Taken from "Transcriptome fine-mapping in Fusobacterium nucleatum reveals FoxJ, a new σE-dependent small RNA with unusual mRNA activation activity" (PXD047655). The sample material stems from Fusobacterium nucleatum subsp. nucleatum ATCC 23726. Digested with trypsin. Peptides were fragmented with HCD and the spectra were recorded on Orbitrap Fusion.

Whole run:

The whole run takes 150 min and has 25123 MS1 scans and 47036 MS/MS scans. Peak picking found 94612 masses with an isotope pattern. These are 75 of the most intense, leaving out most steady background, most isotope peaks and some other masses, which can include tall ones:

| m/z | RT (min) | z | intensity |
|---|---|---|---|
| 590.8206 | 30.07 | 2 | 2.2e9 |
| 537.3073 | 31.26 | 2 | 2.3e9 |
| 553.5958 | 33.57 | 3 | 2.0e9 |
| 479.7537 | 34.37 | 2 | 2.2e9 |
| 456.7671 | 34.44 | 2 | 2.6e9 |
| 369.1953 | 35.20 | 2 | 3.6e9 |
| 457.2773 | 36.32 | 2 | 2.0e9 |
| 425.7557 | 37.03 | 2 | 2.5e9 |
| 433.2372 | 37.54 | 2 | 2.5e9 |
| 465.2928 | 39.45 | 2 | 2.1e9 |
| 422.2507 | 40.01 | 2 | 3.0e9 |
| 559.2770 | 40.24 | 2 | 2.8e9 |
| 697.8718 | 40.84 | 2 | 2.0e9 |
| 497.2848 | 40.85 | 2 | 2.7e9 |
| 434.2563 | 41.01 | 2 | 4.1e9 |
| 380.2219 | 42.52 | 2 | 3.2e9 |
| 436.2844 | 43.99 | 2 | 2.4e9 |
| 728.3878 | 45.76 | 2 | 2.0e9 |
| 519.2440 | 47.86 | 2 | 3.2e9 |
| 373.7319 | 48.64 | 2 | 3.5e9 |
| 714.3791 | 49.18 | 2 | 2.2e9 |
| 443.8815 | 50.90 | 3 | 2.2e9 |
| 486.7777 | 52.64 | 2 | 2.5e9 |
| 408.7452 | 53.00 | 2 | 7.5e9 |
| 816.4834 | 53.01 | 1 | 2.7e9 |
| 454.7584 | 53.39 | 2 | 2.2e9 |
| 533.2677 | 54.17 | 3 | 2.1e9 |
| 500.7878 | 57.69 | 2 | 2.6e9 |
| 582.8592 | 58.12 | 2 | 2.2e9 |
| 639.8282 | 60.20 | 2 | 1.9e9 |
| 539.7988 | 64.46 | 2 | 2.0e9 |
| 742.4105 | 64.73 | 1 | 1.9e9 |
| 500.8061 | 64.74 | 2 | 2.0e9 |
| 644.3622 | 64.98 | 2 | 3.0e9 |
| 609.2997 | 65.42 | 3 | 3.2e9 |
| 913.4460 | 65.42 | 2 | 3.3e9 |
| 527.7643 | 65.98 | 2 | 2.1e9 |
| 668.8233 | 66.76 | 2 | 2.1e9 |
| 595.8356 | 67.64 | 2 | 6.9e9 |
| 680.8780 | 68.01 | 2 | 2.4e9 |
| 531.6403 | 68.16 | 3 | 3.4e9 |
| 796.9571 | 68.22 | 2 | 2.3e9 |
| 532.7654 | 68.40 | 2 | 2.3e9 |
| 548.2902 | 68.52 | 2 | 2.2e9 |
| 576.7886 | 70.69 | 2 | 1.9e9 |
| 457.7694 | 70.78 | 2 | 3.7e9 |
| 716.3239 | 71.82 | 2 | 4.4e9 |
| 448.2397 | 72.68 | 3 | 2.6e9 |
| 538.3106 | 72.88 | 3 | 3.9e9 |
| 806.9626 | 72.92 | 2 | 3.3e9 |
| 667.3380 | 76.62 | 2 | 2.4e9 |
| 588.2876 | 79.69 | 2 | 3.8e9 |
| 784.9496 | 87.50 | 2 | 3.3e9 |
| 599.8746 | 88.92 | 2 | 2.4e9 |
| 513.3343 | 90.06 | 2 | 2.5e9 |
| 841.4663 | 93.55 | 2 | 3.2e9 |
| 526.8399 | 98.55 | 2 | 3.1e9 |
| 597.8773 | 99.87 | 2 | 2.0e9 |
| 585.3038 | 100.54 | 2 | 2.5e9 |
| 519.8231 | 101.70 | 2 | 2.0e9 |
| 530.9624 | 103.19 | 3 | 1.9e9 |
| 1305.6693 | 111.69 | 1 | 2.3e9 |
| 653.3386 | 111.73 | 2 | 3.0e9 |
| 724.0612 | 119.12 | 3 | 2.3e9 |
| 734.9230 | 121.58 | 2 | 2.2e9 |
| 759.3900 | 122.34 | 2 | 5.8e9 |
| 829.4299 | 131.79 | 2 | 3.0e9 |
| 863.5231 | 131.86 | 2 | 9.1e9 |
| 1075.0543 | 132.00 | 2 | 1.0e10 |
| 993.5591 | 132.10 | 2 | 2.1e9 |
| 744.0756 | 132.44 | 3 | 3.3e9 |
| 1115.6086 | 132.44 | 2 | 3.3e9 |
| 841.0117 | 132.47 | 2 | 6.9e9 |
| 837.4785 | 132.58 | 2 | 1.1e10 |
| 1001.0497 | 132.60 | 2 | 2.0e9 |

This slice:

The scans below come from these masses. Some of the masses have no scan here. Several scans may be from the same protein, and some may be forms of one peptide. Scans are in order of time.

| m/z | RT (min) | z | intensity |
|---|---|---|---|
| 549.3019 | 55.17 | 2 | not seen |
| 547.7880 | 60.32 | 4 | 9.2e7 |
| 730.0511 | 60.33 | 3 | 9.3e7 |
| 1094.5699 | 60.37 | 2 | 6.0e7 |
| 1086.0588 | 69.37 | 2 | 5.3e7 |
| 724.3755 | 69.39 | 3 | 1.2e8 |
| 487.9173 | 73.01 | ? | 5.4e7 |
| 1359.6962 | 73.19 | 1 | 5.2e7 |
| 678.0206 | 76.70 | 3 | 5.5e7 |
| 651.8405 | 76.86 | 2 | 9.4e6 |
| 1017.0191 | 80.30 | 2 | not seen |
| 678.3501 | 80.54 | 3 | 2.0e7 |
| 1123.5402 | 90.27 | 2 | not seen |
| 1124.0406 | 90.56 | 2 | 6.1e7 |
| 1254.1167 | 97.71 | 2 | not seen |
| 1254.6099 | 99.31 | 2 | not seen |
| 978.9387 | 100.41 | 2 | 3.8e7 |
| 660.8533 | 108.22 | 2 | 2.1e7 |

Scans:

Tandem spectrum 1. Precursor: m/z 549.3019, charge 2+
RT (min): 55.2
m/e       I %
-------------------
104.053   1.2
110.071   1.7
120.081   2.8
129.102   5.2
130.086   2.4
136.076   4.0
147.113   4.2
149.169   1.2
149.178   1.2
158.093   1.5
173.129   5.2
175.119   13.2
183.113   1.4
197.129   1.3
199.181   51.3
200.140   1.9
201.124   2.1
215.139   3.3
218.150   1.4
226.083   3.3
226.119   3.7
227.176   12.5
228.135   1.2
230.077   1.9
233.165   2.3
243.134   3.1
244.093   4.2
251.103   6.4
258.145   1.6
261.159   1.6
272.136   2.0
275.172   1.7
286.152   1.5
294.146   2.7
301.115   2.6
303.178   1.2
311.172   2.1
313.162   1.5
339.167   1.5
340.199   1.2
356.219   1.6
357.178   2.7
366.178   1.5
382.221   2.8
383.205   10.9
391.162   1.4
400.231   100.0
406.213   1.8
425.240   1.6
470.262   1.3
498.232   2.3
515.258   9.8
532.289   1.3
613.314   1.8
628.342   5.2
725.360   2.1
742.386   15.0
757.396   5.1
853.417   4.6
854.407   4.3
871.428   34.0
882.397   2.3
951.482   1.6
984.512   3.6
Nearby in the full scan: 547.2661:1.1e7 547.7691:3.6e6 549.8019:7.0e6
Explained peaks: 175.119 y1, 303.178 y2, 400.231 y3, 515.258 y4, 628.342 y5, 742.386 y6, 871.428 y7, 984.512 y8, 227.176 b2, 356.219 b3, 470.262 b4, 158.093 y1-NH3, 286.152 y2-NH3, 382.221 y3-H2O, 383.205 y3-NH3, 498.232 y4-NH3, 725.360 y6-NH3, 853.417 y7-H2O, 854.407 y7-NH3, 199.181 a2, 200.140 internal NI-CO, 215.139 internal IE-CO, 226.083 internal EN-H2O, 226.119 internal PQ, 228.135 internal NI, 243.134 internal IE, 244.093 internal EN, 339.167 internal IEN-H2O, 357.178 internal IEN
Proposed peptides:
  LIENIDPQR (prob. 0.99)
Source protein: Peptidase S8/S53 domain-containing protein (HMPREF0397_0469, D5RB84)

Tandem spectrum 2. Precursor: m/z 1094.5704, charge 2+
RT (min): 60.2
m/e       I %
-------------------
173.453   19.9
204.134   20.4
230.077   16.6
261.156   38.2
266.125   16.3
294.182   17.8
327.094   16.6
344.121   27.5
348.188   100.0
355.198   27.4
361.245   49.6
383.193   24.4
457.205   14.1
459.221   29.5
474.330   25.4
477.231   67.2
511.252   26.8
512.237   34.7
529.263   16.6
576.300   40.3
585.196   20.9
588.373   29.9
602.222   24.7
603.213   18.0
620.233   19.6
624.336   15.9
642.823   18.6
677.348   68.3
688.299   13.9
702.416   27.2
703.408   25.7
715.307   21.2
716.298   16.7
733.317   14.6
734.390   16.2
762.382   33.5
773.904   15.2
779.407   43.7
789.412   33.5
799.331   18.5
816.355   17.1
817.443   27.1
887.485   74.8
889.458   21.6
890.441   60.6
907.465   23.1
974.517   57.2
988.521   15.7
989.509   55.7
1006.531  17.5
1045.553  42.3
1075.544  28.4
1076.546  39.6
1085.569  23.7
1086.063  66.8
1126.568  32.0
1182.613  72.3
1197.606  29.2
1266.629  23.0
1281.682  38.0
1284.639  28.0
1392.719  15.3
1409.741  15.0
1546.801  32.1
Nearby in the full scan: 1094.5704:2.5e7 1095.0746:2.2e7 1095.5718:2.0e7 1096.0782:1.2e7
Explained peaks: 204.134 y2, 261.156 y3, 348.188 y4, 477.231 y5, 576.300 y6, 677.348 y7, 887.485 y9, 974.517 y10, 1045.553 y11, 1182.613 y12, 1281.682 y13, 1409.741 y14, 1546.801 y15, 773.904 y15++, 529.263 b5, 779.407 b7, 907.465 b8, 1006.531 b9, 459.221 y5-H2O, 1392.719 y14-NH3, 383.193 b4-NH3, 511.252 b5-H2O, 512.237 b5-NH3, 624.336 b6-H2O, 762.382 b7-NH3, 889.458 b8-H2O, 890.441 b8-NH3, 988.521 b9-H2O, 989.509 b9-NH3, 1126.568 b10-NH3, 1197.606 b11-NH3, 1284.639 b12-NH3, 642.823 b12-NH3++, 1085.569 precursor-H2O++, 1086.063 precursor-NH3++, 266.125 internal HQ
Proposed peptides:
  QGTLEIHQVHASPITVESGGK (prob. 0.99)
Source protein: Peptidase S8/S53 domain-containing protein (HMPREF0397_0469, D5RB84)

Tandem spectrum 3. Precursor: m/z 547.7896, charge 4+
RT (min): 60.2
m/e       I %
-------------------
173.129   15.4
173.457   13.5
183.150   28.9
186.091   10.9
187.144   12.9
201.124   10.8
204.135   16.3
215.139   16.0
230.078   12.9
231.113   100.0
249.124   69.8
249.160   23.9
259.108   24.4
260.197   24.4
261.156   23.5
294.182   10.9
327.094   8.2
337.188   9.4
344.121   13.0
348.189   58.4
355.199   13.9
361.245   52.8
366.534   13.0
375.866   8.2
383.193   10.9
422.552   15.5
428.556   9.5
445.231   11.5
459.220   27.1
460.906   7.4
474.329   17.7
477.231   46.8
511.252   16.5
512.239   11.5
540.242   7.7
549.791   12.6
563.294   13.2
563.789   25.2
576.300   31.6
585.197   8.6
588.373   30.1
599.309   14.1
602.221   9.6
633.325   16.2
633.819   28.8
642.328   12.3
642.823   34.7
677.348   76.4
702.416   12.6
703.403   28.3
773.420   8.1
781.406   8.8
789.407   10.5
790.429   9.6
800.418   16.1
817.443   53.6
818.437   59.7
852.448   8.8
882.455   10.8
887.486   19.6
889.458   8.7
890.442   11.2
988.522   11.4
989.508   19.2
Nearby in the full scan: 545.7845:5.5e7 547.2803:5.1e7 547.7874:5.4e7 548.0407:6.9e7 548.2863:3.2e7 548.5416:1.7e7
Same neutral mass as scan 2, at another charge and at about the same time. The peaks in common include scan 2's y2, y3, y4, y5, y6, y7 and y9.
Explained peaks: 204.135 y2, 261.156 y3, 348.189 y4, 477.231 y5, 576.300 y6, 677.348 y7, 790.429 y8, 887.486 y9, 459.220 y5-H2O, 383.193 b4-NH3, 511.252 b5-H2O, 512.239 b5-NH3, 889.458 b8-H2O, 890.442 b8-NH3, 445.231 b8-H2O++, 988.522 b9-H2O, 989.508 b9-NH3, 563.294 b10-H2O++, 563.789 b10-NH3++, 599.309 b11-NH3++, 642.328 b12-H2O++, 642.823 b12-NH3++
Proposed peptides:
  QGTLEIHQVHASPITVESGGK (prob. 0.90)
Source protein: Peptidase S8/S53 domain-containing protein (HMPREF0397_0469, D5RB84)

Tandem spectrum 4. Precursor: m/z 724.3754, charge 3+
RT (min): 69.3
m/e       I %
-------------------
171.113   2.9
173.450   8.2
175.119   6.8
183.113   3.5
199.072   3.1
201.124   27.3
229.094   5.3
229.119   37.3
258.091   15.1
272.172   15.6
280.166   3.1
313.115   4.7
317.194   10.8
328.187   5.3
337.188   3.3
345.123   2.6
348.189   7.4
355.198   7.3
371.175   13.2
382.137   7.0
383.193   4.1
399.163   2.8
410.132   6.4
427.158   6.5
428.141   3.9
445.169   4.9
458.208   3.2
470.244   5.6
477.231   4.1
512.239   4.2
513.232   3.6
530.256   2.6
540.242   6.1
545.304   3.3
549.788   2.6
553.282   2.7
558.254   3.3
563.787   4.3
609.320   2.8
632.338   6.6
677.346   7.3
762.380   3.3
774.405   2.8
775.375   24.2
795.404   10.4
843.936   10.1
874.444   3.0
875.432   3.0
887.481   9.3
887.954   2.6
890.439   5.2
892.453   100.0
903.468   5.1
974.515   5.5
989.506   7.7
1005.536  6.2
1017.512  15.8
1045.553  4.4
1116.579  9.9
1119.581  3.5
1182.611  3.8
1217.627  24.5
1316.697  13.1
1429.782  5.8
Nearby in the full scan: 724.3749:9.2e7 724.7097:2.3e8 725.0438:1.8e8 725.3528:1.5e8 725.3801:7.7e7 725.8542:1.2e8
Compared with scan 2, the neutral mass is about 17.02 Da lighter. The peaks in common include scan 2's y4, y5, y7, y9, y10, y11 and y12. Moved by the same mass: that scan's b5 to 512.239, b7 to 762.380, b8 to 890.439, b9 to 989.506.
Explained peaks: 348.189 y4, 477.231 y5, 677.346 y7, 887.481 y9, 974.515 y10, 1045.553 y11, 1182.611 y12, 383.193 b4, 512.239 b5, 762.380 b7, 890.439 b8, 989.506 b9, 563.787 b10++, 632.338 y13-H2O++, 903.468 b17-H2O++, 355.198 a4
Proposed peptides:
  [Gln->pyro-Glu]-QGTLEIHQVHASPITVESGGK (prob. 0.90)
Source protein: Peptidase S8/S53 domain-containing protein (HMPREF0397_0469, D5RB84)
Probably mixed in: ESNNLPYSLDAAR, charge 2, m/z 725.35; its peaks: 175.119 y1, 317.194 y3, 445.169 b4, 545.304 y5, 558.254 b5, 795.404 y7, 892.453 y8, 1005.536 y9, 1119.581 y10

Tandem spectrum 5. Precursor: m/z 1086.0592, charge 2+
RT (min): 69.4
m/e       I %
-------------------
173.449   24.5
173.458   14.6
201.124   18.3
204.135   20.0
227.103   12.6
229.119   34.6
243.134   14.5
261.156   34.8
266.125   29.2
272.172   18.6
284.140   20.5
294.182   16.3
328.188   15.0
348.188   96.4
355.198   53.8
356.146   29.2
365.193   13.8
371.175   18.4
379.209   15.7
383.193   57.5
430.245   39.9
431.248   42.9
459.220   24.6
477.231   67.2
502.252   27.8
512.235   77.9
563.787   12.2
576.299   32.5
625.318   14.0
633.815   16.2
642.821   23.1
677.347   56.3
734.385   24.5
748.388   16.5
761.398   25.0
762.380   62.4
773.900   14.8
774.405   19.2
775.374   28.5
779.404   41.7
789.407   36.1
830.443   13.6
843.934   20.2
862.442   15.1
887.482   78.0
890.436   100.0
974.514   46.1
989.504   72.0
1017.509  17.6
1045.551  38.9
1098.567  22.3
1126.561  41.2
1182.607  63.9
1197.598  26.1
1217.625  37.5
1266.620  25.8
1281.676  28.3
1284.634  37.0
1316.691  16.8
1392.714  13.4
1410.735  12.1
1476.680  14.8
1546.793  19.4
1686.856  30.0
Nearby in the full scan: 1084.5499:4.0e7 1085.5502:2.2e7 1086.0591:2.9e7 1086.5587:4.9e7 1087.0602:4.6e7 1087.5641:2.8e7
Same neutral mass as scan 4, at another charge and at about the same time. Recurring here: that scan's b10++, y4, y5, y7, y9, y10, y11 and y12.
Explained peaks: 204.135 y2, 261.156 y3, 348.188 y4, 477.231 y5, 576.299 y6, 677.347 y7, 887.482 y9, 974.514 y10, 1045.551 y11, 1182.607 y12, 1281.676 y13, 1546.793 y15, 773.900 y15++, 830.443 y16++, 383.193 b4, 512.235 b5, 625.318 b6, 762.380 b7, 890.436 b8, 989.504 b9, 1126.561 b10, 563.787 b10++, 1197.598 b11, 1284.634 b12, 642.821 b12++, 459.220 y5-H2O, 1392.714 y14-NH3, 1266.620 b12-H2O, 633.815 b12-H2O++, 789.407 b15-H2O++, 355.198 a4, 734.385 a7, 862.442 a8, 1098.567 a10, 201.124 internal TV, 229.119 internal VE, 243.134 internal LE, 266.125 internal HQ, 365.193 internal HQV, 379.209 internal IHQ, 502.252 internal HQVH, 774.405 y15++ isotope
Proposed peptides:
  [Gln->pyro-Glu]-QGTLEIHQVHASPITVESGGK (prob. 0.99)
Source protein: Peptidase S8/S53 domain-containing protein (HMPREF0397_0469, D5RB84)

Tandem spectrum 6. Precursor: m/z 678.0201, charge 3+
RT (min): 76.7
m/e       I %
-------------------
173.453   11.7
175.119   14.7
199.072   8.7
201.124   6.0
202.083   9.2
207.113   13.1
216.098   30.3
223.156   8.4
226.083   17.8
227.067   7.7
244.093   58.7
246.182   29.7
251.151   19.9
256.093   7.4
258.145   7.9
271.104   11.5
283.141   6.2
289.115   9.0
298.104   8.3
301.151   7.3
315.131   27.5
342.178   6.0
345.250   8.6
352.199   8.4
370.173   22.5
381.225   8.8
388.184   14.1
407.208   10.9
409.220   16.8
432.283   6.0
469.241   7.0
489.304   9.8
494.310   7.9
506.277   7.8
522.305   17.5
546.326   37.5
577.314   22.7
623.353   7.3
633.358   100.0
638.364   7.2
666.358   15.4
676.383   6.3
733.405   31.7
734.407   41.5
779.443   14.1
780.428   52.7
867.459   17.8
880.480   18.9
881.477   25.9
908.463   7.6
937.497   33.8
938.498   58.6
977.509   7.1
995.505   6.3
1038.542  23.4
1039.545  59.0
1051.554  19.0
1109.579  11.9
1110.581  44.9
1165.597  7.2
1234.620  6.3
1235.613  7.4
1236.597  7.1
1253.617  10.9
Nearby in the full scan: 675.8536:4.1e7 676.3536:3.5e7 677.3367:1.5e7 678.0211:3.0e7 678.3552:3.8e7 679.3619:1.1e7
Explained peaks: 246.182 y2, 345.250 y3, 432.283 y4, 489.304 y5, 546.326 y6, 633.358 y7, 780.428 y8, 867.459 y9, 1253.617 y13, 258.145 b3, 666.358 b7, 779.443 b8, 1051.554 b11, 1165.597 b12, 1236.597 y13-NH3, 1234.620 b13-H2O, 1235.613 b13-NH3, 638.364 a7, 202.083 internal SGG, 289.115 internal SGGS, 301.151 internal GGSV, 352.199 internal TLH, 409.220 internal GTLH
Proposed peptides:
  SGLGTLHLTGNNSFSGGSVVK (prob. 0.99)
Source protein: Peptidase S8/S53 domain-containing protein (HMPREF0397_0469, D5RB84)

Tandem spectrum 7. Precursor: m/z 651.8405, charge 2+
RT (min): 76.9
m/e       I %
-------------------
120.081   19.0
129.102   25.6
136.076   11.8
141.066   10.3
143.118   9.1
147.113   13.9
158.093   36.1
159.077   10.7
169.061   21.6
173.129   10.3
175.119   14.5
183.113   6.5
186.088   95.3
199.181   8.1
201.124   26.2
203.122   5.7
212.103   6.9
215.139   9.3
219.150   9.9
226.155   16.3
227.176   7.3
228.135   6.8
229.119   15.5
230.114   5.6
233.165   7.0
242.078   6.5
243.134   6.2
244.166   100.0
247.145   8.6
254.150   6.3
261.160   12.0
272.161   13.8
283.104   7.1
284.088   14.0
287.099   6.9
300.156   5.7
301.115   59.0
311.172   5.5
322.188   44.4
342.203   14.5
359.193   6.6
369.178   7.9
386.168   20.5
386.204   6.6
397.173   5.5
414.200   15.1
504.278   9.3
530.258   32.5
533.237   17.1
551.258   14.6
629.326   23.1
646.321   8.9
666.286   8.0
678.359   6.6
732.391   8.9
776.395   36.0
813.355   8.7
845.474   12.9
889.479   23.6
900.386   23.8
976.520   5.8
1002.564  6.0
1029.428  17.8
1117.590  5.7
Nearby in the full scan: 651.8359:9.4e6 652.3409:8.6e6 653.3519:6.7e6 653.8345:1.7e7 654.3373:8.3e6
Explained peaks: 147.113 y1, 244.166 y2, 359.193 y3, 530.258 y5, 629.326 y6, 776.395 y7, 889.479 y8, 1002.564 y9, 1117.590 y10, 186.088 b2, 301.115 b3, 414.200 b4, 129.102 y1-H2O, 226.155 y2-H2O, 169.061 b2-NH3, 283.104 b3-H2O, 284.088 b3-NH3, 397.173 b4-NH3, 158.093 a2, 386.204 a4, 199.181 internal IL-CO, 201.124 internal DI-CO, 219.150 internal FV-CO, 227.176 internal IL, 229.119 internal DI, 233.165 internal LF-CO, 247.145 internal FV, 261.160 internal LF, 287.099 internal GND, 300.156 internal ADI, 342.203 internal DIL, 386.168 internal VGND, 120.081 imm F
Proposed peptides:
  NADILFVGNDPK (prob. 0.99)
Source protein: Uracil-DNA glycosylase, family 4 (HMPREF0397_1577, D5REE2)

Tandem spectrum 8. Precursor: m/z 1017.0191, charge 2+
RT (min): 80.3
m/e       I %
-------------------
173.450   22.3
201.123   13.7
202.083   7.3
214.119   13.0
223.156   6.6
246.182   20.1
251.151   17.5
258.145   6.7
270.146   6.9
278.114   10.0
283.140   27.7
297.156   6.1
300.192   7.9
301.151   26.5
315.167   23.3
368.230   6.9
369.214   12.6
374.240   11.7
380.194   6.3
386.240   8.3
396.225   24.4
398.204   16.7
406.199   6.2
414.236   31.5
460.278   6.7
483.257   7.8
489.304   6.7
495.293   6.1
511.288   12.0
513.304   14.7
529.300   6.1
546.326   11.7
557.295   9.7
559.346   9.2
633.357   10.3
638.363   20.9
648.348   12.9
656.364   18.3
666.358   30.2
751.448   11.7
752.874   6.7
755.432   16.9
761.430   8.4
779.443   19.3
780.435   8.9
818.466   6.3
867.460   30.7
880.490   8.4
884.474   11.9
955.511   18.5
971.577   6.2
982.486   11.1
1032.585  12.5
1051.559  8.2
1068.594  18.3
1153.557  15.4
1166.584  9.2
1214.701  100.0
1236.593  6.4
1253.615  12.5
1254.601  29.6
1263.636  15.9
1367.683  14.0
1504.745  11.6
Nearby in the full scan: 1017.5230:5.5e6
Compared with scan 6, the neutral mass is about 0.99 Da heavier. Recurring here: that scan's b7, b8, b11, y2, y5, y6, y7 and y9. Moved by the same mass: scan 6's b12 to 1166.584, y13 to 1254.601.
Explained peaks: 246.182 y2, 489.304 y5, 546.326 y6, 633.357 y7, 867.460 y9, 982.486 y10, 1153.557 y12, 1254.601 y13, 1367.683 y14, 1504.745 y15, 752.874 y15++, 258.145 b3, 315.167 b4, 529.300 b6, 666.358 b7, 779.443 b8, 880.490 b9, 1051.559 b11, 1166.584 b12, 1253.615 b13, 297.156 b4-H2O, 398.204 b5-H2O, 511.288 b6-H2O, 648.348 b7-H2O, 761.430 b8-H2O, 1236.593 b13-NH3, 638.363 a7, 751.448 a8, 202.083 internal SGG, 301.151 internal GGSV
Proposed peptides:
  SGLGTLHLTGNN[Deamidated]SFSGGSVVK (prob. 0.99)
Source protein: Peptidase S8/S53 domain-containing protein (HMPREF0397_0469, D5RB84)

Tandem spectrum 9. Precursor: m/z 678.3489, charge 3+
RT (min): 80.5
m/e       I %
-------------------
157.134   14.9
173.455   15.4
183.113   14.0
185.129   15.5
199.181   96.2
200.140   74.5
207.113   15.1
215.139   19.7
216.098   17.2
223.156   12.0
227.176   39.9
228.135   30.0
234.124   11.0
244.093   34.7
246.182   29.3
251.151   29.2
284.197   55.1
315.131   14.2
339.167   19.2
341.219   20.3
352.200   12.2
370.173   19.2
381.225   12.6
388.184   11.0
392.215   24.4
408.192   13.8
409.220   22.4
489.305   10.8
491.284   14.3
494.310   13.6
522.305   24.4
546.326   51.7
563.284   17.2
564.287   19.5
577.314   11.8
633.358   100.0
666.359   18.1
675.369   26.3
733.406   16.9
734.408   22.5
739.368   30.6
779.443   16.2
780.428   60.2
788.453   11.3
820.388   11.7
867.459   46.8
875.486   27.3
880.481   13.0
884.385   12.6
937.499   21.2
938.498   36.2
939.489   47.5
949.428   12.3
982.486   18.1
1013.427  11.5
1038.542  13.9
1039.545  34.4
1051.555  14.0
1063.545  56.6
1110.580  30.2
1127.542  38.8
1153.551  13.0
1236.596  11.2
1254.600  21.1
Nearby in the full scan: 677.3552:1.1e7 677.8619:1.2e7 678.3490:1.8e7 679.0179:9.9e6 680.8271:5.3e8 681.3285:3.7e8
Same neutral mass as scan 8, at another charge and at about the same time. Recurring here: that scan's y2, y5, y6, y7, y9, y10, y12 and y13.
Explained peaks: 246.182 y2, 489.305 y5, 546.326 y6, 633.358 y7, 780.428 y8, 867.459 y9, 982.486 y10, 1153.551 y12, 1254.600 y13, 666.359 b7, 779.443 b8, 1051.555 b11, 1236.596 b13-NH3, 228.135 internal GLG, 352.200 internal TLH, 409.220 internal GTLH
Proposed peptides:
  SGLGTLHLTGNN[Deamidated]SFSGGSVVK (prob. 0.98)
Source protein: Peptidase S8/S53 domain-containing protein (HMPREF0397_0469, D5RB84)

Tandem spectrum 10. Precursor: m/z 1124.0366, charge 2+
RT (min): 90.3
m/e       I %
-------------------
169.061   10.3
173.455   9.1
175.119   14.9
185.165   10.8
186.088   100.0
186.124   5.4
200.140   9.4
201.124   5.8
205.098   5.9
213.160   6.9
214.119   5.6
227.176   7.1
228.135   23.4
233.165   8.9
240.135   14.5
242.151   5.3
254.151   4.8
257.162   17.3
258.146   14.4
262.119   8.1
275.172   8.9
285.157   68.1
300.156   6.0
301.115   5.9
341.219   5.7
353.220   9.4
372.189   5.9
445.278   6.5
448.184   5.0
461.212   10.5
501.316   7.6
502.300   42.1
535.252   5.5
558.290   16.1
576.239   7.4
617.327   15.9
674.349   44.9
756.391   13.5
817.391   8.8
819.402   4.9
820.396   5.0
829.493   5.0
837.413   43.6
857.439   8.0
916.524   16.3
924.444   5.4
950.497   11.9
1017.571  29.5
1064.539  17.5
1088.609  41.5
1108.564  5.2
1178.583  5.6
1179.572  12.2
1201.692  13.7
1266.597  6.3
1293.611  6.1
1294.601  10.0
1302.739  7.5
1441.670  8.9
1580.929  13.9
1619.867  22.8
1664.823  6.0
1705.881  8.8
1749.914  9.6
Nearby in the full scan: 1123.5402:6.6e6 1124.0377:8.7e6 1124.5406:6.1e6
Explained peaks: 275.172 y2, 445.278 y4, 502.300 y5, 617.327 y6, 674.349 y7, 837.413 y8, 950.497 y9, 1064.539 y10, 1179.572 y11, 1294.601 y12, 1441.670 y13, 186.088 b2, 285.157 b3, 258.146 y2-NH3, 819.402 y8-H2O, 169.061 b2-NH3, 257.162 a3, 185.165 internal VI-CO, 186.124 internal NV-CO, 200.140 internal NI-CO, 213.160 internal VI, 214.119 internal NV, 228.135 internal NI, 242.151 internal LQ
Proposed peptides:
  ANVIGTSYFDN[Deamidated]NIYGDGGLQK (prob. 0.90)
Source protein: Peptidase S8/S53 domain-containing protein (HMPREF0397_0469, D5RB84)

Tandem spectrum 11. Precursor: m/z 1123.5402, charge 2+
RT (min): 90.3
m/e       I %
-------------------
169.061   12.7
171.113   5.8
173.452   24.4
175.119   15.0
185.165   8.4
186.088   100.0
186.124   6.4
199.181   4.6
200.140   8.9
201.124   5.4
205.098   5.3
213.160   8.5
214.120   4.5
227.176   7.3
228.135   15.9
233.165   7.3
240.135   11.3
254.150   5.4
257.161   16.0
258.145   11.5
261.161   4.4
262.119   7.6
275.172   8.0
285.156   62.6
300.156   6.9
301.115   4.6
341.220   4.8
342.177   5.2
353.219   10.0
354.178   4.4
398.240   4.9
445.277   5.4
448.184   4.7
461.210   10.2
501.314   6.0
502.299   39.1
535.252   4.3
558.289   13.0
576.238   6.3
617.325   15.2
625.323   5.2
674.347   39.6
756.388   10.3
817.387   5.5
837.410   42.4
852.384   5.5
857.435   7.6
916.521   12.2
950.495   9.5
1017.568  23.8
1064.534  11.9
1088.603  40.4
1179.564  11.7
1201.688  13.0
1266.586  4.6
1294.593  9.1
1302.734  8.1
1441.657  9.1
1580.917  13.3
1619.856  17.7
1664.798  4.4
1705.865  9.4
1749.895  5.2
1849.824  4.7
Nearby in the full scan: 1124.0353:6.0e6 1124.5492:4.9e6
Relative to scan 10, the neutral mass is about 0.99 Da lighter. Recurring here: that scan's y2, y4, y5, y6, y7, y8, y9 and y10.
Explained peaks: 275.172 y2, 445.277 y4, 502.299 y5, 617.325 y6, 674.347 y7, 837.410 y8, 950.495 y9, 1064.534 y10, 186.088 b2, 285.156 b3, 398.240 b4, 258.145 y2-NH3, 169.061 b2-NH3, 257.161 a3, 171.113 internal IG, 185.165 internal VI-CO, 186.124 internal NV-CO, 200.140 internal NI-CO, 213.160 internal VI, 214.120 internal NV, 228.135 internal NI, 342.177 internal NNI
Proposed peptides:
  ANVIGTSYFDNNIYGDGGLQK (prob. 0.98)
Source protein: Peptidase S8/S53 domain-containing protein (HMPREF0397_0469, D5RB84)

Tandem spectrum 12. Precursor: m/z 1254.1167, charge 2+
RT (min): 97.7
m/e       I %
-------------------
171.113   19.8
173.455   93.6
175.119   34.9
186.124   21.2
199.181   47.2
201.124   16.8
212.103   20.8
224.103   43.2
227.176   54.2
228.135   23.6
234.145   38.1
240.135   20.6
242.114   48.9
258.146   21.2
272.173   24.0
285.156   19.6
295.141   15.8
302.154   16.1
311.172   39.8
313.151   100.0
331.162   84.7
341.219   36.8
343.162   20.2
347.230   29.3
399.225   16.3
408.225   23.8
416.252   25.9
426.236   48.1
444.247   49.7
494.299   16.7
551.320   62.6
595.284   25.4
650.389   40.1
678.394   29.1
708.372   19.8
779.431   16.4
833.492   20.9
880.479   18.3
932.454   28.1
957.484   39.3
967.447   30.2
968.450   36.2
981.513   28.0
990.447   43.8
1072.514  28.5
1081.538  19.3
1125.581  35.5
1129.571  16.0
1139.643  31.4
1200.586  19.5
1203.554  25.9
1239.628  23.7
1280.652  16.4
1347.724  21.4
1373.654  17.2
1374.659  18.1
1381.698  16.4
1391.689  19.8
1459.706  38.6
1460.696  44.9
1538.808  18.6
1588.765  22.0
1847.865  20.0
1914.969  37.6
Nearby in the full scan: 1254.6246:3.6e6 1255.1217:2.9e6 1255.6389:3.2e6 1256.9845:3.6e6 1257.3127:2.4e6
Explained peaks: 234.145 y2, 347.230 y3, 494.299 y4, 551.320 y5, 650.389 y6, 779.431 y7, 880.479 y8, 1125.581 y11, 1239.628 y12, 1459.706 y14, 331.162 b4, 444.247 b5, 967.447 y19-NH3++, 242.114 b3-H2O, 313.151 b4-H2O, 426.236 b5-H2O, 416.252 a5, 228.135 internal IGG, 341.219 internal IIGG, 343.162 internal IGGD
Proposed peptides:
  GTTAIIGGDYVGYNGSTTEVGFLSK (prob. 0.99)
Source protein: Peptidase S8/S53 domain-containing protein (HMPREF0397_0469, D5RB84)

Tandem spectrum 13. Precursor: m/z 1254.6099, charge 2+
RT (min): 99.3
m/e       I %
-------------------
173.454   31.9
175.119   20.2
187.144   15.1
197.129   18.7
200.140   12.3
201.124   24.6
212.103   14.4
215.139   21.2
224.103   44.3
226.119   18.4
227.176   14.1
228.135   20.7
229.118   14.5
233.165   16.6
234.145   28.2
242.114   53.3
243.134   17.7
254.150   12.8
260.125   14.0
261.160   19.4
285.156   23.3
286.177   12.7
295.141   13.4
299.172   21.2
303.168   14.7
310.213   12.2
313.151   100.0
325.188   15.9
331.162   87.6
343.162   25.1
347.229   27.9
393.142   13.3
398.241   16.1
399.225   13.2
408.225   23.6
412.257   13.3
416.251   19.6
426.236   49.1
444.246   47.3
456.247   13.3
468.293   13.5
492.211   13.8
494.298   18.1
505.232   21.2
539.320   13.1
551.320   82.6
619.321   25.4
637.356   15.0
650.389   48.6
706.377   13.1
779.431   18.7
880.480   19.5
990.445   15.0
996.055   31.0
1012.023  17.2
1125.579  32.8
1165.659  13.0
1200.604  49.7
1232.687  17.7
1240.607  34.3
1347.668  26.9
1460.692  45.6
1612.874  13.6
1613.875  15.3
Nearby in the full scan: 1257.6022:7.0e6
Relative to scan 12, the neutral mass is about 0.99 Da heavier. Shared peaks include that scan's y2, y3, y4, y5, y6, y7, y8 and y11. Moved by the same mass: that scan's y12 to 1240.607, y14 to 1460.692.
Explained peaks: 234.145 y2, 347.229 y3, 494.298 y4, 551.320 y5, 650.389 y6, 779.431 y7, 880.480 y8, 1125.579 y11, 1240.607 y12, 1460.692 y14, 260.125 b3, 331.162 b4, 444.246 b5, 242.114 b3-H2O, 313.151 b4-H2O, 426.236 b5-H2O, 539.320 b6-H2O, 303.168 a4, 416.251 a5, 201.124 internal LS, 227.176 internal II, 228.135 internal IGG, 229.118 internal EV, 233.165 internal FL-CO, 261.160 internal FL, 286.177 internal TAI, 343.162 internal IGGD, 393.142 internal GGDY
Proposed peptides:
  GTTAIIGGDYVGYN[Deamidated]GSTTEVGFLSK (prob. 0.99)
Source protein: Peptidase S8/S53 domain-containing protein (HMPREF0397_0469, D5RB84)

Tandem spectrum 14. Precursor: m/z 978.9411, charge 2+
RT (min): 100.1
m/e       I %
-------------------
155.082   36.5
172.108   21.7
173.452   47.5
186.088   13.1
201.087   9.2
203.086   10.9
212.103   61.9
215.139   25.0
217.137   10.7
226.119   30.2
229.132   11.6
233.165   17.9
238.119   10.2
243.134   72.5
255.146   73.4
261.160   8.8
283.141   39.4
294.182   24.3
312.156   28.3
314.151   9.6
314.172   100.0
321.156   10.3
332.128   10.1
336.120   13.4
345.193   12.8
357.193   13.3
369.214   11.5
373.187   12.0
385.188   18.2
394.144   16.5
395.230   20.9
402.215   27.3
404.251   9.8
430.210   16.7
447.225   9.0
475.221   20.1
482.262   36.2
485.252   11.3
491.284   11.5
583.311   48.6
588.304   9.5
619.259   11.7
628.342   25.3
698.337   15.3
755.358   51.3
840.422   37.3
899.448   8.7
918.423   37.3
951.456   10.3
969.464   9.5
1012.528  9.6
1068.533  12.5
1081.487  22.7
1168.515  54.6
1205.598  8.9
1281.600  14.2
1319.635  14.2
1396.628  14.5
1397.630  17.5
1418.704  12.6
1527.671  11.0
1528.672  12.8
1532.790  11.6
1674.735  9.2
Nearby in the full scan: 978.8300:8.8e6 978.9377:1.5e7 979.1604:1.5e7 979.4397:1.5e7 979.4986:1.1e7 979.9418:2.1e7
Explained peaks: 294.182 y2, 395.230 y3, 482.262 y4, 583.311 y5, 698.337 y6, 755.358 y7, 918.423 y8, 1081.487 y9, 1168.515 y10, 1281.600 y11, 1396.628 y12, 1527.671 y13, 1674.735 y14, 155.082 b2, 212.103 b3, 283.141 b4, 430.210 b5, 255.146 a4, 402.215 a5, 226.119 internal PGA, 336.120 internal YGD, 373.187 internal PGAF, 394.144 internal FMD, 619.259 internal PGAFMD, 1397.630 y12 isotope, 1528.672 y13 isotope
Proposed peptides:
  GPGAFMDISYYGDTSTFK (prob. 0.99)
Source protein: Peptidase S8/S53 domain-containing protein (HMPREF0397_0469, D5RB84)

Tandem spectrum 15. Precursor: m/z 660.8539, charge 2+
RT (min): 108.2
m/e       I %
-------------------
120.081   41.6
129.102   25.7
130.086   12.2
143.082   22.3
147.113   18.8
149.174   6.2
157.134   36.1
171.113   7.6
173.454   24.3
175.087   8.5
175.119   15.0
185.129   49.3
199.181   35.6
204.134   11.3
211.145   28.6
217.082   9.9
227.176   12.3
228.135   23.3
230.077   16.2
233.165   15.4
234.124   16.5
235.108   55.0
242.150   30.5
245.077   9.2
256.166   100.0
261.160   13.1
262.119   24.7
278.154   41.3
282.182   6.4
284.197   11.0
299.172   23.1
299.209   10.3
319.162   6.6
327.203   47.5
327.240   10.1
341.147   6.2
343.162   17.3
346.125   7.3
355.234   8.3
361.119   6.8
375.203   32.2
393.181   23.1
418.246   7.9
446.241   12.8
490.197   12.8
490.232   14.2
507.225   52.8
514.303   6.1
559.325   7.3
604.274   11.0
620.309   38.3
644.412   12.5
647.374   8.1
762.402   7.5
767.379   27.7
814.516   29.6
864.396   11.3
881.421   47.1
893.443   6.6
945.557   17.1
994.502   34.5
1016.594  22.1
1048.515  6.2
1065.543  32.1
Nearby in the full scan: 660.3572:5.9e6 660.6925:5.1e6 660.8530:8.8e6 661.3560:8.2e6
Explained peaks: 147.113 y1, 278.154 y2, 393.181 y3, 507.225 y4, 620.309 y5, 767.379 y6, 881.421 y7, 994.502 y8, 1065.543 y9, 143.082 b2, 256.166 b3, 327.203 b4, 129.102 y1-H2O, 130.086 y1-NH3, 490.197 y4-NH3, 864.396 y7-NH3, 1048.515 y9-NH3, 299.209 a4, 157.134 internal AI-CO, 185.129 internal AI, 228.135 internal LN, 230.077 internal ND, 233.165 internal FL-CO, 234.124 internal NF-CO, 261.160 internal FL, 262.119 internal NF, 299.172 internal ALN, 343.162 internal LND, 361.119 internal NDM, 375.203 internal LNF, 446.241 internal ALNF, 490.232 internal FLND, 120.081 imm F
Proposed peptides:
  AAIALNFLNDMK (prob. 0.99)
Source protein: Uracil-DNA glycosylase, family 4 (HMPREF0397_1577, D5REE2)
Probably mixed in: ILGAILFEQTMDSKIDGK, charge 3, m/z 660.36; its peaks: 204.134 y2, 227.176 b2, 284.197 b3, 319.162 y3, 355.234 b4, 647.374 y6, 762.402 y7, 893.443 y8

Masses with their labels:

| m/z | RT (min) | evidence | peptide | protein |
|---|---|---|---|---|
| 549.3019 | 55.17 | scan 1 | LIENIDPQR | Peptidase S8/S53 domain-containing protein (D5RB84) |
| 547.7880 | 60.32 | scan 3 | QGTLEIHQVHASPITVESGGK | Peptidase S8/S53 domain-containing protein (D5RB84) |
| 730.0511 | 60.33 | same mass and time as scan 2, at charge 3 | QGTLEIHQVHASPITVESGGK | Peptidase S8/S53 domain-containing protein (D5RB84) |
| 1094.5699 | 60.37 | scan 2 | QGTLEIHQVHASPITVESGGK | Peptidase S8/S53 domain-containing protein (D5RB84) |
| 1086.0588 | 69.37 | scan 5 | [Gln->pyro-Glu]-QGTLEIHQVHASPITVESGGK | Peptidase S8/S53 domain-containing protein (D5RB84) |
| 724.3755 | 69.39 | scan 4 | [Gln->pyro-Glu]-QGTLEIHQVHASPITVESGGK | Peptidase S8/S53 domain-containing protein (D5RB84) |
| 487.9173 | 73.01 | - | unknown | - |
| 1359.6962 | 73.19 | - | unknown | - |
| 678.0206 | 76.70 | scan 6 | SGLGTLHLTGNNSFSGGSVVK | Peptidase S8/S53 domain-containing protein (D5RB84) |
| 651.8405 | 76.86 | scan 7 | NADILFVGNDPK | Uracil-DNA glycosylase, family 4 (D5REE2) |
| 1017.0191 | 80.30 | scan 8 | SGLGTLHLTGNN[Deamidated]SFSGGSVVK | Peptidase S8/S53 domain-containing protein (D5RB84) |
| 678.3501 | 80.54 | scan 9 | SGLGTLHLTGNN[Deamidated]SFSGGSVVK | Peptidase S8/S53 domain-containing protein (D5RB84) |
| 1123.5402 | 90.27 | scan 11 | ANVIGTSYFDNNIYGDGGLQK | Peptidase S8/S53 domain-containing protein (D5RB84) |
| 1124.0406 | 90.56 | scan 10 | ANVIGTSYFDN[Deamidated]NIYGDGGLQK | Peptidase S8/S53 domain-containing protein (D5RB84) |
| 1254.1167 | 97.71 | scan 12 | GTTAIIGGDYVGYNGSTTEVGFLSK | Peptidase S8/S53 domain-containing protein (D5RB84) |
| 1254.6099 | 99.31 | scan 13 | GTTAIIGGDYVGYN[Deamidated]GSTTEVGFLSK | Peptidase S8/S53 domain-containing protein (D5RB84) |
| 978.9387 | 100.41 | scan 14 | GPGAFMDISYYGDTSTFK | Peptidase S8/S53 domain-containing protein (D5RB84) |
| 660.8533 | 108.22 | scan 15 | AAIALNFLNDMK | Uracil-DNA glycosylase, family 4 (D5REE2) |

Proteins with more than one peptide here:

- Scans 1, 2, 3, 4, 5, 6, 8, 9, 10, 11, 12, 13 and 14: 6 peptides of Peptidase S8/S53 domain-containing protein (HMPREF0397_0469, D5RB84). These scans cover residues 499-579, 597-605 and 623-647 of its 700 residues.
- Scans 7 and 15: 2 peptides of Uracil-DNA glycosylase, family 4 (HMPREF0397_1577, D5REE2). These scans cover residues 41-52 and 177-188 of its 198 residues.